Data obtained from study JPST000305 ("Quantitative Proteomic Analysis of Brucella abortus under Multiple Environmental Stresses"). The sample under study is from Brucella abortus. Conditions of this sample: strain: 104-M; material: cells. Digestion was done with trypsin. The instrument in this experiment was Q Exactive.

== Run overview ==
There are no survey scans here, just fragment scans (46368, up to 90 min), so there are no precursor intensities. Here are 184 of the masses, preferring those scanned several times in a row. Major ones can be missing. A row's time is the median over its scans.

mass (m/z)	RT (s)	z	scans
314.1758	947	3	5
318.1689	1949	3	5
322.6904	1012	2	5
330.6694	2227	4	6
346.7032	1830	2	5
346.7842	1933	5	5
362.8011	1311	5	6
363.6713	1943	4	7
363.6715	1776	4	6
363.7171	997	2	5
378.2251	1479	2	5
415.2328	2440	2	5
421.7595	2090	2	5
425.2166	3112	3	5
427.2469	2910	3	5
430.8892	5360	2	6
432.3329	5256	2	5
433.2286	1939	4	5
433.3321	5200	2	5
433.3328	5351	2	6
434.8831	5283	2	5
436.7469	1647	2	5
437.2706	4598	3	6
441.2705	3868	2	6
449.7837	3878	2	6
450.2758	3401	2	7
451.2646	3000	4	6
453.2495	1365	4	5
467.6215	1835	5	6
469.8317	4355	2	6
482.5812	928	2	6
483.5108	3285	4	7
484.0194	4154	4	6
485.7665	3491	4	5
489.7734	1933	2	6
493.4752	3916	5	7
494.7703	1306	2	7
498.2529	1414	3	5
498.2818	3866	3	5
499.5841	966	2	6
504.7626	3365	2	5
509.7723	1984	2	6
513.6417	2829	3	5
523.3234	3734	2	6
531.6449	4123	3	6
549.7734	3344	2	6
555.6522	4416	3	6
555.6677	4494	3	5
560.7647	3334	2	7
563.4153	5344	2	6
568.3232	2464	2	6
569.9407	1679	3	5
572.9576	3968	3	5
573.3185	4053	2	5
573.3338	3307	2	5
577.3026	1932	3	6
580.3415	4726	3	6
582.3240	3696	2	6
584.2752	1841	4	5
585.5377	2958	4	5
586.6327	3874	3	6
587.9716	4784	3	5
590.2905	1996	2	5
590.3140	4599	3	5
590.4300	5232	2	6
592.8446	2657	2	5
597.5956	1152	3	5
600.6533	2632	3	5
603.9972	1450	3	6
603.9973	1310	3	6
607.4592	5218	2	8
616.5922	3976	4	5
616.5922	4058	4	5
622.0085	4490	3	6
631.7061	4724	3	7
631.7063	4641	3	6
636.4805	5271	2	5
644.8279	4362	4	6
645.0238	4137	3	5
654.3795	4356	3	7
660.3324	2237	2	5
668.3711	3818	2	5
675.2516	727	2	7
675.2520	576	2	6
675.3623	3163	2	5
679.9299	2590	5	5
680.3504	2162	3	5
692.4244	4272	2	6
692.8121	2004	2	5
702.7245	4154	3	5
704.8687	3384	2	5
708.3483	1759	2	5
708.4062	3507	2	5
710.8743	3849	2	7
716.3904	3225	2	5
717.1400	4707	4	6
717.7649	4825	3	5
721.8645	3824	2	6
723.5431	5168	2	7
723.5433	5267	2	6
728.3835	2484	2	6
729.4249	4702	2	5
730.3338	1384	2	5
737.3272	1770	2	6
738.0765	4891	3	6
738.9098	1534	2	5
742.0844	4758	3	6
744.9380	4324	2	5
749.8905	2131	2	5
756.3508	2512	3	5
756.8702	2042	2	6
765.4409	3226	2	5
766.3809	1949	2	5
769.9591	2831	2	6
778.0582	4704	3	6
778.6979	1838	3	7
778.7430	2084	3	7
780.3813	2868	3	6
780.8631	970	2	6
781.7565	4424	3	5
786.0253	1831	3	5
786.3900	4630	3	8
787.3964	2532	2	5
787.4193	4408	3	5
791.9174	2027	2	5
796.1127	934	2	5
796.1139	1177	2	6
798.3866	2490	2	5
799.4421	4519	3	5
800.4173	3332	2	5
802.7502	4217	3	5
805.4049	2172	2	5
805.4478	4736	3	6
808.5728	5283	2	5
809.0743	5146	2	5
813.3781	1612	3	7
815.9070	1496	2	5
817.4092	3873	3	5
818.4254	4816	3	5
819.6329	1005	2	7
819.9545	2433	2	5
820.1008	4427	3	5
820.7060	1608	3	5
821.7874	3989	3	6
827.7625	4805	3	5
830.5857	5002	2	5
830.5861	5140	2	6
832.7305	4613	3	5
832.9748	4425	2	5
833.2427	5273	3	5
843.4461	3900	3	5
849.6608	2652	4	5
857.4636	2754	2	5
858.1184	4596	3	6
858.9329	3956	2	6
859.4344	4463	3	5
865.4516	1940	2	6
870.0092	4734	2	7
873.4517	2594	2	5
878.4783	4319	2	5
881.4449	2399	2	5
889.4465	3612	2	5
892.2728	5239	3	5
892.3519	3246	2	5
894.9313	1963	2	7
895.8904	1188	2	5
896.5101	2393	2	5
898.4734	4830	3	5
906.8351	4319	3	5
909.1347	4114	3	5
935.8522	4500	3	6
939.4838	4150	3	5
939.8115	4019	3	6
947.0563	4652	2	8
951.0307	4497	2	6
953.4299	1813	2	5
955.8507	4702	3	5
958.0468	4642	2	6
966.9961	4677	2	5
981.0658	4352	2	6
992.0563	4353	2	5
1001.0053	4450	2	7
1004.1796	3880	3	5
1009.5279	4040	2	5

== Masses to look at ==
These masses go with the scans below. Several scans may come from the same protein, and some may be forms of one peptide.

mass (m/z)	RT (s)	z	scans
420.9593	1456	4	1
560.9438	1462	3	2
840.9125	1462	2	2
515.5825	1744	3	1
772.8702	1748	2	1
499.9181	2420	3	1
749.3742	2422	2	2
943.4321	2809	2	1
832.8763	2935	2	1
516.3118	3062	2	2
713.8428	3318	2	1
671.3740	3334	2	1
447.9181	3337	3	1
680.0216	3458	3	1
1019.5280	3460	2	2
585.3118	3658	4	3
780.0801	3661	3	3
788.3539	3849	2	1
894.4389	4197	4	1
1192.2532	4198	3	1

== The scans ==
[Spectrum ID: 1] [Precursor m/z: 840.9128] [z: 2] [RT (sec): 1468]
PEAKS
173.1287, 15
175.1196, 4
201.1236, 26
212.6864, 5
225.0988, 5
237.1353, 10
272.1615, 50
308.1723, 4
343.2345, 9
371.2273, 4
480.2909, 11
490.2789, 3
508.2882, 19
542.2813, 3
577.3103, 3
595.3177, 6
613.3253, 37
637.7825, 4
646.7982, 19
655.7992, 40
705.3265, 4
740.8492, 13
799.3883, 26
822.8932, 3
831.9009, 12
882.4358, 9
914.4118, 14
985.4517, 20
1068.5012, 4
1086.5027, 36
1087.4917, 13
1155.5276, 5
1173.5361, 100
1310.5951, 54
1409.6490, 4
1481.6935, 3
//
Ions assigned:
mz,ion
1173.5361,y11
1310.5951,y12
272.1615,b3
655.7992,y12++
613.3253,y5
1086.5027,y10
201.1236,b2
799.3883,y7
985.4517,y9
508.2882,b5
646.7982,y12-H2O++
173.1287,a2
914.4118,y8
740.8492,y14++
831.9009,precursor-H2O++
480.2909,a5
237.1353,int VH
343.2345,a4
882.4358,b9
595.3177,b6
225.0988,int HS
1155.5276,y11-H2O
1068.5012,b11
705.3265,y13++
1409.6490,y13
371.2273,b4
175.1196,y1
308.1723,int AVH
490.2789,b5-H2O
577.3103,b6-H2O
542.2813,y4
Best candidate: TVAVHSTADADAMHVR
ID confidence: 99%

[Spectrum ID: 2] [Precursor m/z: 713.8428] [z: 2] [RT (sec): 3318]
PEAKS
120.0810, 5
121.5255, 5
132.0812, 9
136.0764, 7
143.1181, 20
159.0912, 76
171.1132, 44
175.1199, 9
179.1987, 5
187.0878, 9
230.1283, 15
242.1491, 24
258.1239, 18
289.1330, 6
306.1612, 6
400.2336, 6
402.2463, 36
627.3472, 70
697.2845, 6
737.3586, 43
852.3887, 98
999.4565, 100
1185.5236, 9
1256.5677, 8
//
Ions assigned:
mz,ion
999.4565,y9
852.3887,y8
159.0912,Imm-W
171.1132,b2
737.3586,y7
402.2463,y4
242.1491,b3
143.1181,a2
258.1239,int AW
230.1283,int AW-CO
175.1199,y1
1185.5236,y10
1256.5677,y11
136.0764,Imm-Y
120.0810,Imm-F
Best candidate: VAAWFN(+0.98)GYDAGVR
ID confidence: 99%

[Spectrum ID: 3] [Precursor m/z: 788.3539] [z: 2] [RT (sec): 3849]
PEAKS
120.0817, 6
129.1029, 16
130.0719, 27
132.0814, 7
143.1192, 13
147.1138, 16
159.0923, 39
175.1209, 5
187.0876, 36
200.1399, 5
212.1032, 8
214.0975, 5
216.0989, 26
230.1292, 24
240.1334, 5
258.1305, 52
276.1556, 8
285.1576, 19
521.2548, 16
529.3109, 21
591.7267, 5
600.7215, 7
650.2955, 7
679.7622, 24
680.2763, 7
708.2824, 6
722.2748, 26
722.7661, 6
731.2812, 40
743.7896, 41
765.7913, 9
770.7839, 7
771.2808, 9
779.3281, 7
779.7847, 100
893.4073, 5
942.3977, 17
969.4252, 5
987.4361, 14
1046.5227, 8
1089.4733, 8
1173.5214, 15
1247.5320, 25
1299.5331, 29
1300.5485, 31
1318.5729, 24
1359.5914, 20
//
Ions assigned:
mz,ion
159.0923,Imm-W
1300.5485,y11-H2O
1247.5320,y10
230.1292,a2
1318.5729,y11
942.3977,y7
129.1029,y1-H2O
521.2548,y4
147.1138,y1
1089.4733,y8
650.2955,y5
779.3281,y6
120.0817,Imm-F
Best candidate: AWAGTFYEEGWMK
ID confidence: 99%

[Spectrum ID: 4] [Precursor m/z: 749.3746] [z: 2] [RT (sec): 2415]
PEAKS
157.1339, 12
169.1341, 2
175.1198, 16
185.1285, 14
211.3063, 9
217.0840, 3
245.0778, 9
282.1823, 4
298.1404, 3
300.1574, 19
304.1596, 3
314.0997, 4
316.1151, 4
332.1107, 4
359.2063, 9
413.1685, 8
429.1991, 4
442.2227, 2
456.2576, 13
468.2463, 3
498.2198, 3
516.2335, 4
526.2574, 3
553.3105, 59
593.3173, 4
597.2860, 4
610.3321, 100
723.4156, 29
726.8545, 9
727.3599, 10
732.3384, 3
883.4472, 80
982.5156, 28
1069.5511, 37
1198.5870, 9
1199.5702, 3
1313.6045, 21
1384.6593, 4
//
Ions assigned:
mz,ion
610.3321,y6
883.4472,y8
553.3105,y5
1069.5511,y10
723.4156,y7
982.5156,y9
1313.6045,y12
300.1574,b3
175.1198,y1
185.1285,b2
456.2576,y4
157.1339,a2
1198.5870,y11
245.0778,int DE
359.2063,y3
332.1107,int DES
597.2860,b6-H2O
314.0997,int DES-H2O
1384.6593,y13
516.2335,b5
316.1151,int ADE
429.1991,b4
498.2198,b5-H2O
217.0840,int ES
442.2227,y8++
Best candidate: LADESVC(+57.02)IGPPPSR
ID confidence: 99%

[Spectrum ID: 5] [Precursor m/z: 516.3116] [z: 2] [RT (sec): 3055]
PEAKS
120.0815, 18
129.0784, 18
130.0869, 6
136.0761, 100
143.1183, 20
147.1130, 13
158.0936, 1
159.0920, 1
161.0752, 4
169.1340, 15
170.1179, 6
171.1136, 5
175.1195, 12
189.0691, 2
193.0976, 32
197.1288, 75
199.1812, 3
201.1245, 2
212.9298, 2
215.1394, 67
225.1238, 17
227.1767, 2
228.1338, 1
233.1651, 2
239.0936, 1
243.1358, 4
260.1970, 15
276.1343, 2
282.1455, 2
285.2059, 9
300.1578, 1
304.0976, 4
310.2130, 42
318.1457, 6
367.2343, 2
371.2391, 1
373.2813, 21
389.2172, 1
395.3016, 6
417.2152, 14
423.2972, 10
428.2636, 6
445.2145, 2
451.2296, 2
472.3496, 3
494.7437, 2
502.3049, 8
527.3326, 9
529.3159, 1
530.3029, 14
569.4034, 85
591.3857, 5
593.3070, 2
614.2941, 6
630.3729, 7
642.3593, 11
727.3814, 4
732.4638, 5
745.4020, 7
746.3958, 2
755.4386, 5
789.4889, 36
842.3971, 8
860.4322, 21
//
Ions assigned:
mz,ion
136.0761,Imm-Y
569.4034,y5
197.1288,int PV
215.1394,a2
310.2130,int PVI
789.4889,y7
373.2813,y3
143.1183,int IG-CO
225.1238,b2-H2O
260.1970,y2
169.1340,int PV-CO
417.2152,int GYPV
147.1130,y1
423.2972,int PVII
285.2059,y5++
130.0869,y1-NH3
318.1457,int GYP
171.1136,int IG
732.4638,y6
243.1358,b2
472.3496,y4
199.1812,int II-CO
282.1455,b3-H2O
227.1767,int II
300.1578,b3
Best candidate: EIGYPVIIK
ID confidence: 99%
Likely also present: GAFLDVGPVR (2+, m/z 515.79): y1 175.1195, b3 276.1343, y3 371.2391, b4 389.2172, y4 428.2636, y5 527.3326, y6 642.3593, y7 755.4386

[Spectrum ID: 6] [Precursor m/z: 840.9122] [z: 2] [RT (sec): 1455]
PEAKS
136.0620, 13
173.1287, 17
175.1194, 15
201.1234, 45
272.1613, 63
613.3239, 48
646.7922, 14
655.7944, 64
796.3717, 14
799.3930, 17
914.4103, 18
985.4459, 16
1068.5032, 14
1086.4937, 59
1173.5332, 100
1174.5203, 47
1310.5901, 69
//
The same precursor as scan 1 and at about the same time. Shared peaks include scan 1's y5, y7, y8, y9, y10, y11, y12 and y12++.
Ions assigned:
mz,ion
1173.5332,y11
1310.5901,y12
655.7944,y12++
272.1613,b3
1086.4937,y10
613.3239,y5
201.1234,b2
914.4103,y8
173.1287,a2
799.3930,y7
985.4459,y9
175.1194,y1
1068.5032,b11
646.7922,y12-H2O++
Best candidate: TVAVHSTADADAMHVR
ID confidence: 99%

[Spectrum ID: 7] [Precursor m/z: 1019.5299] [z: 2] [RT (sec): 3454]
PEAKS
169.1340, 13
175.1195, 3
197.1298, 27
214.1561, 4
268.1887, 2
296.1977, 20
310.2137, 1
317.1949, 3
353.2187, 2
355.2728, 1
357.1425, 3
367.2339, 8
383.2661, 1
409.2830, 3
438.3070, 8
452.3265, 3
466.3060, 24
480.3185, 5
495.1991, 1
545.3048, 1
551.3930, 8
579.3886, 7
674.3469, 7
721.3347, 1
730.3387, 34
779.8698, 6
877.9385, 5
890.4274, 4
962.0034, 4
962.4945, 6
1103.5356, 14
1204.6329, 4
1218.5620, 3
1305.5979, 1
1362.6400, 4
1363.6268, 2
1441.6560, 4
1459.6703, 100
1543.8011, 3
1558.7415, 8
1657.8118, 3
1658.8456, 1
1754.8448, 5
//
Ions assigned:
mz,ion
1459.6703,y15
730.3387,y15++
197.1298,int PV
296.1977,int PVV
1103.5356,y11
169.1340,int PV-CO
551.3930,a6
1558.7415,y16
367.2339,int GIPV
674.3469,y6
579.3886,b6
779.8698,y16++
480.3185,b5
1754.8448,y18
877.9385,y18++
1441.6560,y15-H2O
890.4274,y8
175.1195,y1
409.2830,int IPVV
452.3265,a5
317.1949,y3
1218.5620,y12
357.1425,int PGSD
1657.8118,y17
353.2187,int VVPG
721.3347,y15-H2O++
310.2137,int IPV
1305.5979,y13
545.3048,y5
Best candidate: LGIPVVPGSDGGVTDEVEAAR
ID confidence: 99%

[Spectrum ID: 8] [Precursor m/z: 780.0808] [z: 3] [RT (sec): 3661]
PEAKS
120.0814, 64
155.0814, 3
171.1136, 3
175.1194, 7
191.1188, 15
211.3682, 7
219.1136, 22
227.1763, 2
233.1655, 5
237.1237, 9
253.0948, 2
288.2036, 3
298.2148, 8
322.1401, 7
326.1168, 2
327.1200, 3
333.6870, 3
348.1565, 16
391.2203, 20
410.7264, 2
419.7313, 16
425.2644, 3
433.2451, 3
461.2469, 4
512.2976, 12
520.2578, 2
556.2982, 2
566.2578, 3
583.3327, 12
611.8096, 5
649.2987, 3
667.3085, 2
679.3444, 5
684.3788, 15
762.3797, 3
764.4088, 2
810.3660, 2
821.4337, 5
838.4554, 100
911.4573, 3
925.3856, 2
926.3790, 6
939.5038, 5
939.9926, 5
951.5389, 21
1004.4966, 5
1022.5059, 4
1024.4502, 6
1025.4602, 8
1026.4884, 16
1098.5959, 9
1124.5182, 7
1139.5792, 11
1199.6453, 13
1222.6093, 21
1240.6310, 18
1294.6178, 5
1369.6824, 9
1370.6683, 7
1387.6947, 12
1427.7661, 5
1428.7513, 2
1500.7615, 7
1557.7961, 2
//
Ions assigned:
mz,ion
838.4554,y8
120.0814,Imm-F
219.1136,b2
951.5389,y9
1222.6093,b11-H2O
391.2203,y7++
1240.6310,b11
348.1565,b3
1026.4884,b9
419.7313,y8++
191.1188,a2
684.3788,y6
1199.6453,y11
1387.6947,b12
512.2976,y4
583.3327,y5
1139.5792,b10
1098.5959,y10
1369.6824,b12-H2O
175.1194,y1
1500.7615,b13
1427.7661,y13
611.8096,b11-H2O++
939.5038,y17++
821.4337,y8-NH3
461.2469,b4
171.1136,int IG
425.2644,y3
155.0814,int GP
288.2036,y2
433.2451,a4
911.4573,b8
333.6870,y6-H2O++
764.4088,y7-NH3
1557.7961,b14
227.1763,int IL
410.7264,y8-H2O++
253.0948,int HD
Best candidate: FAEILEAHDITFIGPTASHIR
ID confidence: 99%

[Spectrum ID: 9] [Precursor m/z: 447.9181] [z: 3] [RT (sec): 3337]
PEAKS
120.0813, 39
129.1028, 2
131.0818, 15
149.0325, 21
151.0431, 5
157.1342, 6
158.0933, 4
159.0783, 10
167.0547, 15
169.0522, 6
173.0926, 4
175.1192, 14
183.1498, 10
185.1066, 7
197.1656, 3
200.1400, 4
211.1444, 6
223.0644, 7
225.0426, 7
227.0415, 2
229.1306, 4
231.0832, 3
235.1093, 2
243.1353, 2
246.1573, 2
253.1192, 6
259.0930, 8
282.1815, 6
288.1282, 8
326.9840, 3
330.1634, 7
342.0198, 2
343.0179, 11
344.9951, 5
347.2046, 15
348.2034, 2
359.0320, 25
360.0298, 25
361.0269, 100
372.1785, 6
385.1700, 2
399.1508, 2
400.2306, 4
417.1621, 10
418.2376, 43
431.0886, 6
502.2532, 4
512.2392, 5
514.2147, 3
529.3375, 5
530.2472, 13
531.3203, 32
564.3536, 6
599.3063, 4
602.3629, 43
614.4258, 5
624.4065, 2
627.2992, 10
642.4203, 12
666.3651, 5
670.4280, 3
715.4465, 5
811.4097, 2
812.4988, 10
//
Ions assigned:
mz,ion
602.3629,y6
418.2376,y4
531.3203,y5
131.0818,a2
347.2046,y3
175.1192,y1
530.2472,b5
812.4988,y8
417.1621,b4
159.0783,b2
627.2992,b6
282.1815,int PIA
372.1785,int EEL
715.4465,y7
512.2392,b5-H2O
502.2532,a5
229.1306,y2-NH3
158.0933,y1-NH3
400.2306,y4-H2O
599.3063,a6
246.1573,y2
399.1508,b4-H2O
Best candidate: SAEELPIALATAR
ID confidence: 99%

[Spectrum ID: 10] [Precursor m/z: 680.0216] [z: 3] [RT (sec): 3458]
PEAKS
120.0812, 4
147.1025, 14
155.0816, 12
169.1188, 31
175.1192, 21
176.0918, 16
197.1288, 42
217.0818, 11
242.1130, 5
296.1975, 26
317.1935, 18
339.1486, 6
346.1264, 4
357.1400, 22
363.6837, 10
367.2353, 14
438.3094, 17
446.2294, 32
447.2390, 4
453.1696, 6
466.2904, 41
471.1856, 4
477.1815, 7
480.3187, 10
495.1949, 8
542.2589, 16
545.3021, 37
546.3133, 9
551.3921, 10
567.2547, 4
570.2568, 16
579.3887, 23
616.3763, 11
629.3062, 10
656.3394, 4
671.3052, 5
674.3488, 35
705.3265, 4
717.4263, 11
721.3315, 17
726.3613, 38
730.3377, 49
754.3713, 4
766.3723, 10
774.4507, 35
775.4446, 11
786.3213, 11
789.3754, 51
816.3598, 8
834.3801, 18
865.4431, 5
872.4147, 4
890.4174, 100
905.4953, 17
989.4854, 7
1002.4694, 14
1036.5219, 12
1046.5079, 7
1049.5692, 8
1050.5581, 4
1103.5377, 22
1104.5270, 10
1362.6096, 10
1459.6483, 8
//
The same neutral mass as scan 7, in a different charge state and at about the same time. Shared peaks include scan 7's y1, y3, y5, y6, y8, y11, y15 and y15++.
Ions assigned:
mz,ion
890.4174,y8
789.3754,y7
730.3377,y15++
197.1288,int PV
545.3021,y5
674.3488,y6
446.2294,y4
296.1975,int PVV
579.3887,b6
1103.5377,y11
357.1400,int PGSD
175.1192,y1
317.1935,y3
721.3315,y15-H2O++
367.2353,int GIPV
155.0816,int PG
217.0818,int TD
480.3187,b5
551.3921,a6
1362.6096,y14
1459.6483,y15
1049.5692,b12
989.4854,y9
1046.5079,y10
242.1130,int PGS
346.1264,int TDE
471.1856,int PGSDGG
872.4147,y8-H2O
656.3394,y6-H2O
Best candidate: LGIPVVPGSDGGVTDEVEAAR
ID confidence: 99%

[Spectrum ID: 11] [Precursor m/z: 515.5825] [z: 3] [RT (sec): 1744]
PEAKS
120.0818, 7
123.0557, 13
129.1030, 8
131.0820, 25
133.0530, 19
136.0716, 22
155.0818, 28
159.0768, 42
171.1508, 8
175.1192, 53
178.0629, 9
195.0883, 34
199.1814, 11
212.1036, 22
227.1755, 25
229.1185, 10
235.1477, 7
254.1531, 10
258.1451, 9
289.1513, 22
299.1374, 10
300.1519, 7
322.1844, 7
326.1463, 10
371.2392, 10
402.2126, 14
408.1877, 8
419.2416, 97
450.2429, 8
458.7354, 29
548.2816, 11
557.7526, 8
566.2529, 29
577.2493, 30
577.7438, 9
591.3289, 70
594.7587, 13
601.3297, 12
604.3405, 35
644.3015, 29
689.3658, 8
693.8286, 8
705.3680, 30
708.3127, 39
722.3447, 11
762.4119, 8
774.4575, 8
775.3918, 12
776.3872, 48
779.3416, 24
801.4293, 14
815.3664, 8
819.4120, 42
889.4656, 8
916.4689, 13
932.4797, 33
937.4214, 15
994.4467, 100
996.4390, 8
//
Ions assigned:
mz,ion
994.4467,y9
419.2416,y3
175.1192,y1
819.4120,b10-H2O
159.0768,b2
708.3127,y5
195.0883,int GH
566.2529,y10++
644.3015,y12++
131.0820,a2
779.3416,y6
937.4214,y8
402.2126,y3-NH3
594.7587,y11++
548.2816,y4
722.3447,y14++
258.1451,b3
693.8286,y13++
322.1844,y2
120.0818,Imm-F
Best candidate: TGVVGHGGTAC(+57.02)EPFR
ID confidence: 99%

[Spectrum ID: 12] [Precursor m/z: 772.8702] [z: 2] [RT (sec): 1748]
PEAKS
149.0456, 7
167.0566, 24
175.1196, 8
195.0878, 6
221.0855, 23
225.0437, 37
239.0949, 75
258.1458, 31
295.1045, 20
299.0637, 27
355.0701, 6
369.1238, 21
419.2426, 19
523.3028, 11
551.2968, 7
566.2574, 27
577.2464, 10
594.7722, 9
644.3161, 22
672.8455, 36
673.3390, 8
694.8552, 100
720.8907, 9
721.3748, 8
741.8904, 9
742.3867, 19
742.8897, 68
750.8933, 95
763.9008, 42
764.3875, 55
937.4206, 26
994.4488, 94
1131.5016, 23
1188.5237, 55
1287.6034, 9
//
The same neutral mass as scan 11, in a different charge state and at about the same time. Recurring here: scan 11's b3, y1, y3, y8, y9, y10++ and y11++.
Ions assigned:
mz,ion
994.4488,y9
1188.5237,y11
258.1458,b3
566.2574,y10++
937.4206,y8
1131.5016,y10
419.2426,y3
523.3028,a6
594.7722,y11++
1287.6034,y12
175.1196,y1
551.2968,b6
Best candidate: TGVVGHGGTAC(+57.02)EPFR
ID confidence: 99%

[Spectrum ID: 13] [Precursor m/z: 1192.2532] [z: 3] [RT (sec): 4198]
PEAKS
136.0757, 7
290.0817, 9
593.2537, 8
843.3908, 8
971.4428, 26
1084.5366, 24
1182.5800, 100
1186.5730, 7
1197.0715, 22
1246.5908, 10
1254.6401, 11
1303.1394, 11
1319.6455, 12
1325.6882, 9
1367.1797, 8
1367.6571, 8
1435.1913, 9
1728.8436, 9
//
Ions assigned:
mz,ion
1182.5800,y11
971.4428,b8
1084.5366,b9
1197.0715,b22++
1319.6455,y12
1254.6401,b11
1728.8436,y17-H2O
1435.1913,y27++
1325.6882,b12
843.3908,b7
593.2537,b5
1186.5730,precursor-NH3+++
136.0757,Imm-Y
Best candidate: DSYLNIHQIVAAC(+57.02)EITGADAIHPGYGFLSENAK
ID confidence: 90%

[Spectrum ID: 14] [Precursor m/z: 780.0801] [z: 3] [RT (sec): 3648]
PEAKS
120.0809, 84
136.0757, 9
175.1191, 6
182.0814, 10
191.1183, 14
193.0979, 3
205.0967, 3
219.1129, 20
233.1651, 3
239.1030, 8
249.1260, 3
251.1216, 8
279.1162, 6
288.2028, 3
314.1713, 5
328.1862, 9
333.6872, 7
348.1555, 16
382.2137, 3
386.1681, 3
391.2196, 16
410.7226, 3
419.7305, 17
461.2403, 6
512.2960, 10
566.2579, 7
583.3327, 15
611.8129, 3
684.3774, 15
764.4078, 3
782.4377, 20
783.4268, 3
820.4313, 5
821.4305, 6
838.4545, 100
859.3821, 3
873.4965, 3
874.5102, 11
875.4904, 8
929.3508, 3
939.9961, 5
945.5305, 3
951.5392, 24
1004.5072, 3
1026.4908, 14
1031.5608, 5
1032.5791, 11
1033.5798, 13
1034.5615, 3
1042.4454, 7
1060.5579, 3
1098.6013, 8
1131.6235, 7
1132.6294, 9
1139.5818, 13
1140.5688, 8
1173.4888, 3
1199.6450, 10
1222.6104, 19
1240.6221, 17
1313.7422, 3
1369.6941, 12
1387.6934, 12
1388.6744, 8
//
The same precursor as scan 8 and at about the same time. Shared peaks include scan 8's y5, y6, y7++, y8, y8++, y9, y10 and y11.
Ions assigned:
mz,ion
838.4545,y8
120.0809,Imm-F
951.5392,y9
219.1129,b2
1222.6104,b11-H2O
419.7305,y8++
1240.6221,b11
391.2196,y7++
348.1555,b3
583.3327,y5
684.3774,y6
191.1183,a2
1026.4908,b9
1139.5818,b10
1387.6934,b12
512.2960,y4
1199.6450,y11
1098.6013,y10
333.6872,y6-H2O++
461.2403,b4
175.1191,y1
821.4305,y8-NH3
314.1713,int AEI
410.7226,y8-H2O++
764.4078,y7-NH3
288.2028,y2
1060.5579,y19++
611.8129,b11-H2O++
382.2137,y7-H2O++
249.1260,int TF
Best candidate: FAEILEAHDITFIGPTASHIR
ID confidence: 99%

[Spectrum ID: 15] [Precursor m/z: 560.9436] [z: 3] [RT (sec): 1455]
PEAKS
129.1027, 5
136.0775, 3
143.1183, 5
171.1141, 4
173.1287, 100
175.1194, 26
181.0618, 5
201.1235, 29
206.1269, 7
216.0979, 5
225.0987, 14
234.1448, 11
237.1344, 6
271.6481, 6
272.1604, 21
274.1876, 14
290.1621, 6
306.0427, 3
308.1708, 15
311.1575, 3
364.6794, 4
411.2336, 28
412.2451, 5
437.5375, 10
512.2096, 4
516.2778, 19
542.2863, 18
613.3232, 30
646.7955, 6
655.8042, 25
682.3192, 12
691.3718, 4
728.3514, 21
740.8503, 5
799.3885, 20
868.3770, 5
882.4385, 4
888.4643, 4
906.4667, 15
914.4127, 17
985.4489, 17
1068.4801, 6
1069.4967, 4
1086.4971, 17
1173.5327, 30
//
Same neutral mass as scan 6, in a different charge state and at about the same time. The peaks in common include that scan's y1, y5, y7, y8, y9, y10, y11 and y12++.
Ions assigned:
mz,ion
173.1287,a2
1173.5327,y11
613.3232,y5
201.1235,b2
175.1194,y1
655.8042,y12++
728.3514,y6
272.1604,b3
799.3885,y7
542.2863,y4
1086.4971,y10
985.4489,y9
914.4127,y8
308.1708,int AVH
225.0987,int HS
274.1876,y2
206.1269,y3++
646.7955,y12-H2O++
271.6481,y4++
237.1344,int VH
143.1183,int VA-CO
740.8503,y14++
882.4385,b9
171.1141,int VA
364.6794,y6++
Best candidate: TVAVHSTADADAMHVR
ID confidence: 99%

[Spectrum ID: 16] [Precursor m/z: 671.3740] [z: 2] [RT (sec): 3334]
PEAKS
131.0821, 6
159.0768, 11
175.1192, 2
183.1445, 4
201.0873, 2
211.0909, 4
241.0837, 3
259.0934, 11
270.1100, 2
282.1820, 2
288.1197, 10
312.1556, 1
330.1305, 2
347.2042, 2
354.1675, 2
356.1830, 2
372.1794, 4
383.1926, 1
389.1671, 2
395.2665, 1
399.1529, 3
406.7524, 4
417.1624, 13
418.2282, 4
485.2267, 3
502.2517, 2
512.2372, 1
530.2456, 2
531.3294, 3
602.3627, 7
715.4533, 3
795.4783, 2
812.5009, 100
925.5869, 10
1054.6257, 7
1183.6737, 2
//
Same neutral mass as scan 9, at another charge and at about the same time. Shared peaks include that scan's b4, b5, y1, y3, y5, y6, y7 and y8.
Ions assigned:
mz,ion
812.5009,y8
417.1624,b4
159.0768,b2
259.0934,int EE
925.5869,y9
288.1197,b3
1054.6257,y10
602.3627,y6
131.0821,a2
406.7524,y8++
372.1794,int EEL
715.4533,y7
531.3294,y5
399.1529,b4-H2O
241.0837,int EE-H2O
201.0873,int AE
175.1192,y1
1183.6737,y11
330.1305,int AEE
389.1671,a4
282.1820,int PIA
347.2042,y3
502.2517,a5
270.1100,b3-H2O
795.4783,y8-NH3
530.2456,b5
354.1675,int EEL-H2O
512.2372,b5-H2O
395.2665,int LPIA
Best candidate: SAEELPIALATAR
ID confidence: 99%

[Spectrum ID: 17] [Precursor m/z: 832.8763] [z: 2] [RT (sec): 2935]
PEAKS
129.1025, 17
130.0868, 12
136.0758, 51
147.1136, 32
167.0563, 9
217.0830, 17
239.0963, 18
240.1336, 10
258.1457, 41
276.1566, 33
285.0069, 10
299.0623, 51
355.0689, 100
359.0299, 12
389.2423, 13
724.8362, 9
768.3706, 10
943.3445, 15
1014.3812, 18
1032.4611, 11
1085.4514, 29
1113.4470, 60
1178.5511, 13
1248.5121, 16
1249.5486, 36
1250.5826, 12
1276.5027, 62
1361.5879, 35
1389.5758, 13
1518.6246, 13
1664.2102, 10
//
Ions assigned:
mz,ion
1276.5027,b13
1113.4470,b12
136.0758,Imm-Y
258.1457,y2-H2O
1249.5486,y11
276.1566,y2
147.1136,y1
1085.4514,a12
1014.3812,b11
217.0830,b2
129.1025,y1-H2O
1248.5121,a13
943.3445,b10
389.2423,y3
1178.5511,y10
1389.5758,b14
1518.6246,b15
130.0868,y1-NH3
724.8362,y14++
Best candidate: SEAGAAFGDDAVYIEK, carrying a sodium ion in place of a proton (+21.982 Da) at an undetermined site
ID confidence: 90%

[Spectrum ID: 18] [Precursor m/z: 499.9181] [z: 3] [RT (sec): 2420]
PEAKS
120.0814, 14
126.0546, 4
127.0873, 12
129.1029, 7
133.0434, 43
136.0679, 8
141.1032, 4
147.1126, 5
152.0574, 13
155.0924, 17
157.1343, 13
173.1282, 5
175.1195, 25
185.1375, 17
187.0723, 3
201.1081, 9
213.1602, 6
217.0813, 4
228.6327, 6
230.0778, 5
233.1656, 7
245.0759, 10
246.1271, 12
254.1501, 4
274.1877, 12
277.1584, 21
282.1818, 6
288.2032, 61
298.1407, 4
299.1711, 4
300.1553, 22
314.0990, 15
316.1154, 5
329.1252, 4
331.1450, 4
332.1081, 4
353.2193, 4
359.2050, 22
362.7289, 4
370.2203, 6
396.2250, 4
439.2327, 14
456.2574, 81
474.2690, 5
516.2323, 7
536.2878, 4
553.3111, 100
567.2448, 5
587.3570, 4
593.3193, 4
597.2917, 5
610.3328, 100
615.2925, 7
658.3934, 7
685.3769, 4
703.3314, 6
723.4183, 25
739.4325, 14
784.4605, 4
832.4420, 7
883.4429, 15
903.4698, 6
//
The same neutral mass as scan 4, at another charge and at about the same time. The peaks in common include that scan's b5, y1, y3, y4, y5, y6, y7 and y8.
Ions assigned:
mz,ion
553.3111,y5
610.3328,y6
456.2574,y4
133.0434,Imm-C(cam)
723.4183,y7
175.1195,y1
359.2050,y3
300.1553,b3
277.1584,y5++
314.0990,int DES-H2O
883.4429,y8
439.2327,y4-NH3
157.1343,a2
245.0759,int DE
516.2323,b5
228.6327,y4++
597.2917,b6-H2O
316.1154,int ADE
536.2878,y5-NH3
331.1450,int C(+57.02)IG
332.1081,int DES
217.0813,int ES
187.0723,int AD
Best candidate: LADESVC(+57.02)IGPPPSR
ID confidence: 99%

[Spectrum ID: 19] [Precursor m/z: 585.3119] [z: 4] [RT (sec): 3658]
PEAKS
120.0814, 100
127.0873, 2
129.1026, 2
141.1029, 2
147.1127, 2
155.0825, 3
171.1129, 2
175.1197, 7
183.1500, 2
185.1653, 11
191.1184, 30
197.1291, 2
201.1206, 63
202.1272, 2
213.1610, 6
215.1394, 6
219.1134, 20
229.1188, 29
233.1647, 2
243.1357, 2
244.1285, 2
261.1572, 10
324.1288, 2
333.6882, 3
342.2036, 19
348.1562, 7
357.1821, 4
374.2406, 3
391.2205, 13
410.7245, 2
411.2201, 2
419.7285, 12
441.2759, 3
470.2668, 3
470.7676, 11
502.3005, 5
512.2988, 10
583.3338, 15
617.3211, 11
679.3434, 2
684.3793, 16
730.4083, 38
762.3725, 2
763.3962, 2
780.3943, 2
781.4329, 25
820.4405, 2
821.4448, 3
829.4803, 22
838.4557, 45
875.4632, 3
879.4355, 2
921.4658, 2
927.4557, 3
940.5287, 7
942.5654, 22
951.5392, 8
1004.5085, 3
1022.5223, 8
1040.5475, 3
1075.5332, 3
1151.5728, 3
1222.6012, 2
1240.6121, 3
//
Same neutral mass as scan 14, at another charge and at about the same time. Recurring here: that scan's y1, y4, y5, y6, y7++, y8, y8++ and y9.
Ions assigned:
mz,ion
120.0814,Imm-F
838.4557,y8
191.1184,a2
229.1188,int DI
781.4329,y7
219.1134,b2
684.3793,y6
583.3338,y5
391.2205,y7++
419.7285,y8++
512.2988,y4
951.5392,y9
175.1197,y1
348.1562,b3
215.1394,int IT
333.6882,y6-H2O++
155.0825,int GP
820.4405,y8-H2O
324.1288,int AHD
243.1357,int EI
410.7245,y8-H2O++
171.1129,int IG
411.2201,y8-NH3++
197.1291,int IT-H2O
127.0873,int GP-CO
Best candidate: FAEILEAHDITFIGPTASHIR
ID confidence: 99%

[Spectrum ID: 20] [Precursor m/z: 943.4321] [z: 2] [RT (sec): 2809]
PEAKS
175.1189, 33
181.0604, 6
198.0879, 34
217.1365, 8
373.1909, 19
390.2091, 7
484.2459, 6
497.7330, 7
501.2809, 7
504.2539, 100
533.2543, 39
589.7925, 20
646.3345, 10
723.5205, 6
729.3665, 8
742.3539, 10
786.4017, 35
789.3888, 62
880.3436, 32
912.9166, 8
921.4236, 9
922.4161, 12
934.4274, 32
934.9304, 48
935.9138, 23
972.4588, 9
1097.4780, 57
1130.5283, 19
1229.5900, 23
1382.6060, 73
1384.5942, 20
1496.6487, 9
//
Ions assigned: -
Best candidate: no peptide assigned

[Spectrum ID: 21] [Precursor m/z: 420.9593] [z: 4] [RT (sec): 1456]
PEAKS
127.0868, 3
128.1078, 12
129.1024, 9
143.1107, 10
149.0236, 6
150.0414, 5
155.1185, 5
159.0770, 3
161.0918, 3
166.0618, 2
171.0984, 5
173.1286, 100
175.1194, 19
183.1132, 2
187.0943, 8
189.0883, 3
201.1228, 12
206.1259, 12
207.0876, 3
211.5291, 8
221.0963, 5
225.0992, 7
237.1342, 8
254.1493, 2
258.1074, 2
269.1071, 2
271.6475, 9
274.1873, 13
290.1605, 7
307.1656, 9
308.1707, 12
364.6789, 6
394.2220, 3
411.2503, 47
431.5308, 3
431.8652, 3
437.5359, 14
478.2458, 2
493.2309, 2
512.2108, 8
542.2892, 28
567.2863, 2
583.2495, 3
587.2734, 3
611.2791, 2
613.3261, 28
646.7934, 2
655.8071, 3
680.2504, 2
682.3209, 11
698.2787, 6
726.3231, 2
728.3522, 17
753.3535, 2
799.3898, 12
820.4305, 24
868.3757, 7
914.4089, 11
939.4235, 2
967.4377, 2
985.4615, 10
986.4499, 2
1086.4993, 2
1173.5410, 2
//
Same neutral mass as scan 15, at another charge and at about the same time. Recurring here: scan 15's y6, y6++, y7, y8, y9, y10, y11 and y12++.
Ions assigned:
mz,ion
173.1286,a2
411.2503,y3
542.2892,y4
613.3261,y5
175.1194,y1
728.3522,y6
437.5359,y12+++
274.1873,y2
201.1228,b2
206.1259,y3++
308.1707,int AVH
799.3898,y7
914.4089,y8
985.4615,y9
271.6475,y4++
307.1656,y5++
237.1342,int VH
225.0992,int HS
364.6789,y6++
655.8071,y12++
161.0918,int ST-CO
189.0883,int ST
207.0876,int HS-H2O
394.2220,y3-NH3
587.2734,y11++
646.7934,y12-H2O++
1086.4993,y10
1173.5410,y11
967.4377,y9-H2O
493.2309,y9++
258.1074,int ADA
254.1493,b3-H2O
183.1132,b2-H2O
269.1071,int MH
Best candidate: TVAVHSTADADAMHVR
ID confidence: 99%

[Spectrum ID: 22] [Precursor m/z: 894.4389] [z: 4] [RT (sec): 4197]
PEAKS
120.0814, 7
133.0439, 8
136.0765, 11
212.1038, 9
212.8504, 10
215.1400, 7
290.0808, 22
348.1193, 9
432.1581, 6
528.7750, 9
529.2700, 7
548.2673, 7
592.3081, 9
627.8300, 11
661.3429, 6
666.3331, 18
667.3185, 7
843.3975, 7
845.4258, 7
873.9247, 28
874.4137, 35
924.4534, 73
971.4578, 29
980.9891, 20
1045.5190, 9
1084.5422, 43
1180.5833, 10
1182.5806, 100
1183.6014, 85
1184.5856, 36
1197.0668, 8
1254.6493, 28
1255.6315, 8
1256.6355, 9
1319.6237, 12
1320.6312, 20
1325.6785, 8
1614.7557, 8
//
Same neutral mass as scan 13, at another charge and at about the same time. Recurring here: scan 13's b7, b8, b9, b11, b12, b22++, y11 and y12.
Ions assigned:
mz,ion
1182.5806,y11
1183.6014,b10
924.4534,y18++
1084.5422,b9
971.4578,b8
1254.6493,b11
873.9247,y17++
290.0808,int C(+57.02)E
980.9891,y19++
1319.6237,y12
627.8300,b11++
136.0765,Imm-Y
348.1193,b3-H2O
592.3081,b10++
1045.5190,y20++
1325.6785,b12
1614.7557,b14
1197.0668,b22++
133.0439,Imm-C(cam)
843.3975,b7
548.2673,y5
215.1400,int IT
120.0814,Imm-F
845.4258,y16++
661.3429,y6
Best candidate: DSYLNIHQIVAAC(+57.02)EITGADAIHPGYGFLSENAK
ID confidence: 90%

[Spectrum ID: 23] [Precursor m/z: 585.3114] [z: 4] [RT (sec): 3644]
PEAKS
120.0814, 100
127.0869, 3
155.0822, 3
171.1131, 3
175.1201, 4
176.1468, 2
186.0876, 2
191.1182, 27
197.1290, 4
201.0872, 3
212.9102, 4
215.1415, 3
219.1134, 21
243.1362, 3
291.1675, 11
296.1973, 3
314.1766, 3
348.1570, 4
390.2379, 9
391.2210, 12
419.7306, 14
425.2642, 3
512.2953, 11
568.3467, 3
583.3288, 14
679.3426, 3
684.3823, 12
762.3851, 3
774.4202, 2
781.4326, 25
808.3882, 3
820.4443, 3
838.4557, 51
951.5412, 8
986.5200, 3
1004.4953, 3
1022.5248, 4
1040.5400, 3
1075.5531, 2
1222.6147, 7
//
The same neutral mass as scan 14, at another charge and at about the same time. The peaks in common include scan 14's y1, y4, y5, y6, y7++, y8, y8++ and y9.
Ions assigned:
mz,ion
120.0814,Imm-F
838.4557,y8
191.1182,a2
781.4326,y7
219.1134,b2
419.7306,y8++
583.3288,y5
391.2210,y7++
684.3823,y6
512.2953,y4
951.5412,y9
1222.6147,b11-H2O
197.1290,int IT-H2O
175.1201,y1
348.1570,b3
820.4443,y8-H2O
127.0869,int GP-CO
155.0822,int GP
171.1131,int IG
201.0872,int AE
243.1362,int EI
215.1415,int IT
425.2642,y3
Best candidate: FAEILEAHDITFIGPTASHIR
ID confidence: 99%

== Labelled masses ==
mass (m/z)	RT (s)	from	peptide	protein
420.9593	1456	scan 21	TVAVHSTADADAMHVR	accC
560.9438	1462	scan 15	TVAVHSTADADAMHVR	accC
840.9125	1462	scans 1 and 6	TVAVHSTADADAMHVR	accC
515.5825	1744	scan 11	TGVVGHGGTAC(+57.02)EPFR	Sulfatase (Q576E2)
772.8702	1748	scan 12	TGVVGHGGTAC(+57.02)EPFR	Sulfatase (Q576E2)
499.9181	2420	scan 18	LADESVC(+57.02)IGPPPSR	accC
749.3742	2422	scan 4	LADESVC(+57.02)IGPPPSR	accC
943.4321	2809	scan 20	unknown	-
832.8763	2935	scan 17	SEAGAAFGDDAVYIEK + a sodium ion in place of a proton (+21.982 Da) (site open)	accC
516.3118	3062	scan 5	EIGYPVIIK	accC
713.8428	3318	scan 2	VAAWFN(+0.98)GYDAGVR	Sulfatase (Q576E2)
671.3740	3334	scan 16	SAEELPIALATAR	accC
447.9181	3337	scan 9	SAEELPIALATAR	accC
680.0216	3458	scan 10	LGIPVVPGSDGGVTDEVEAAR	accC
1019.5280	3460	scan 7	LGIPVVPGSDGGVTDEVEAAR	accC
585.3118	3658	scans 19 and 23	FAEILEAHDITFIGPTASHIR	accC
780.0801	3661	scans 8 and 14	FAEILEAHDITFIGPTASHIR	accC
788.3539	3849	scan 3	AWAGTFYEEGWMK	Sulfatase (Q576E2)
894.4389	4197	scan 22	DSYLNIHQIVAAC(+57.02)EITGADAIHPGYGFLSENAK	accC
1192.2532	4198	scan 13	DSYLNIHQIVAAC(+57.02)EITGADAIHPGYGFLSENAK	accC

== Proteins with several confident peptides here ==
- Scans 1, 4, 5, 6, 7, 8, 9, 10, 13, 14, 15, 16, 17, 18, 19, 21, 22 and 23: 8 peptides of Biotin carboxylase (accC, Q57DK3). These scans cover residues 28-111, 126-146, 150-158 and 173-201 of its 452 residues.
- Scans 2, 3, 11 and 12: 3 peptides of Sulfatase (BruAb2_1121, Q576E2). These scans cover residues 65-79, 85-97 and 235-247 of its 495 residues.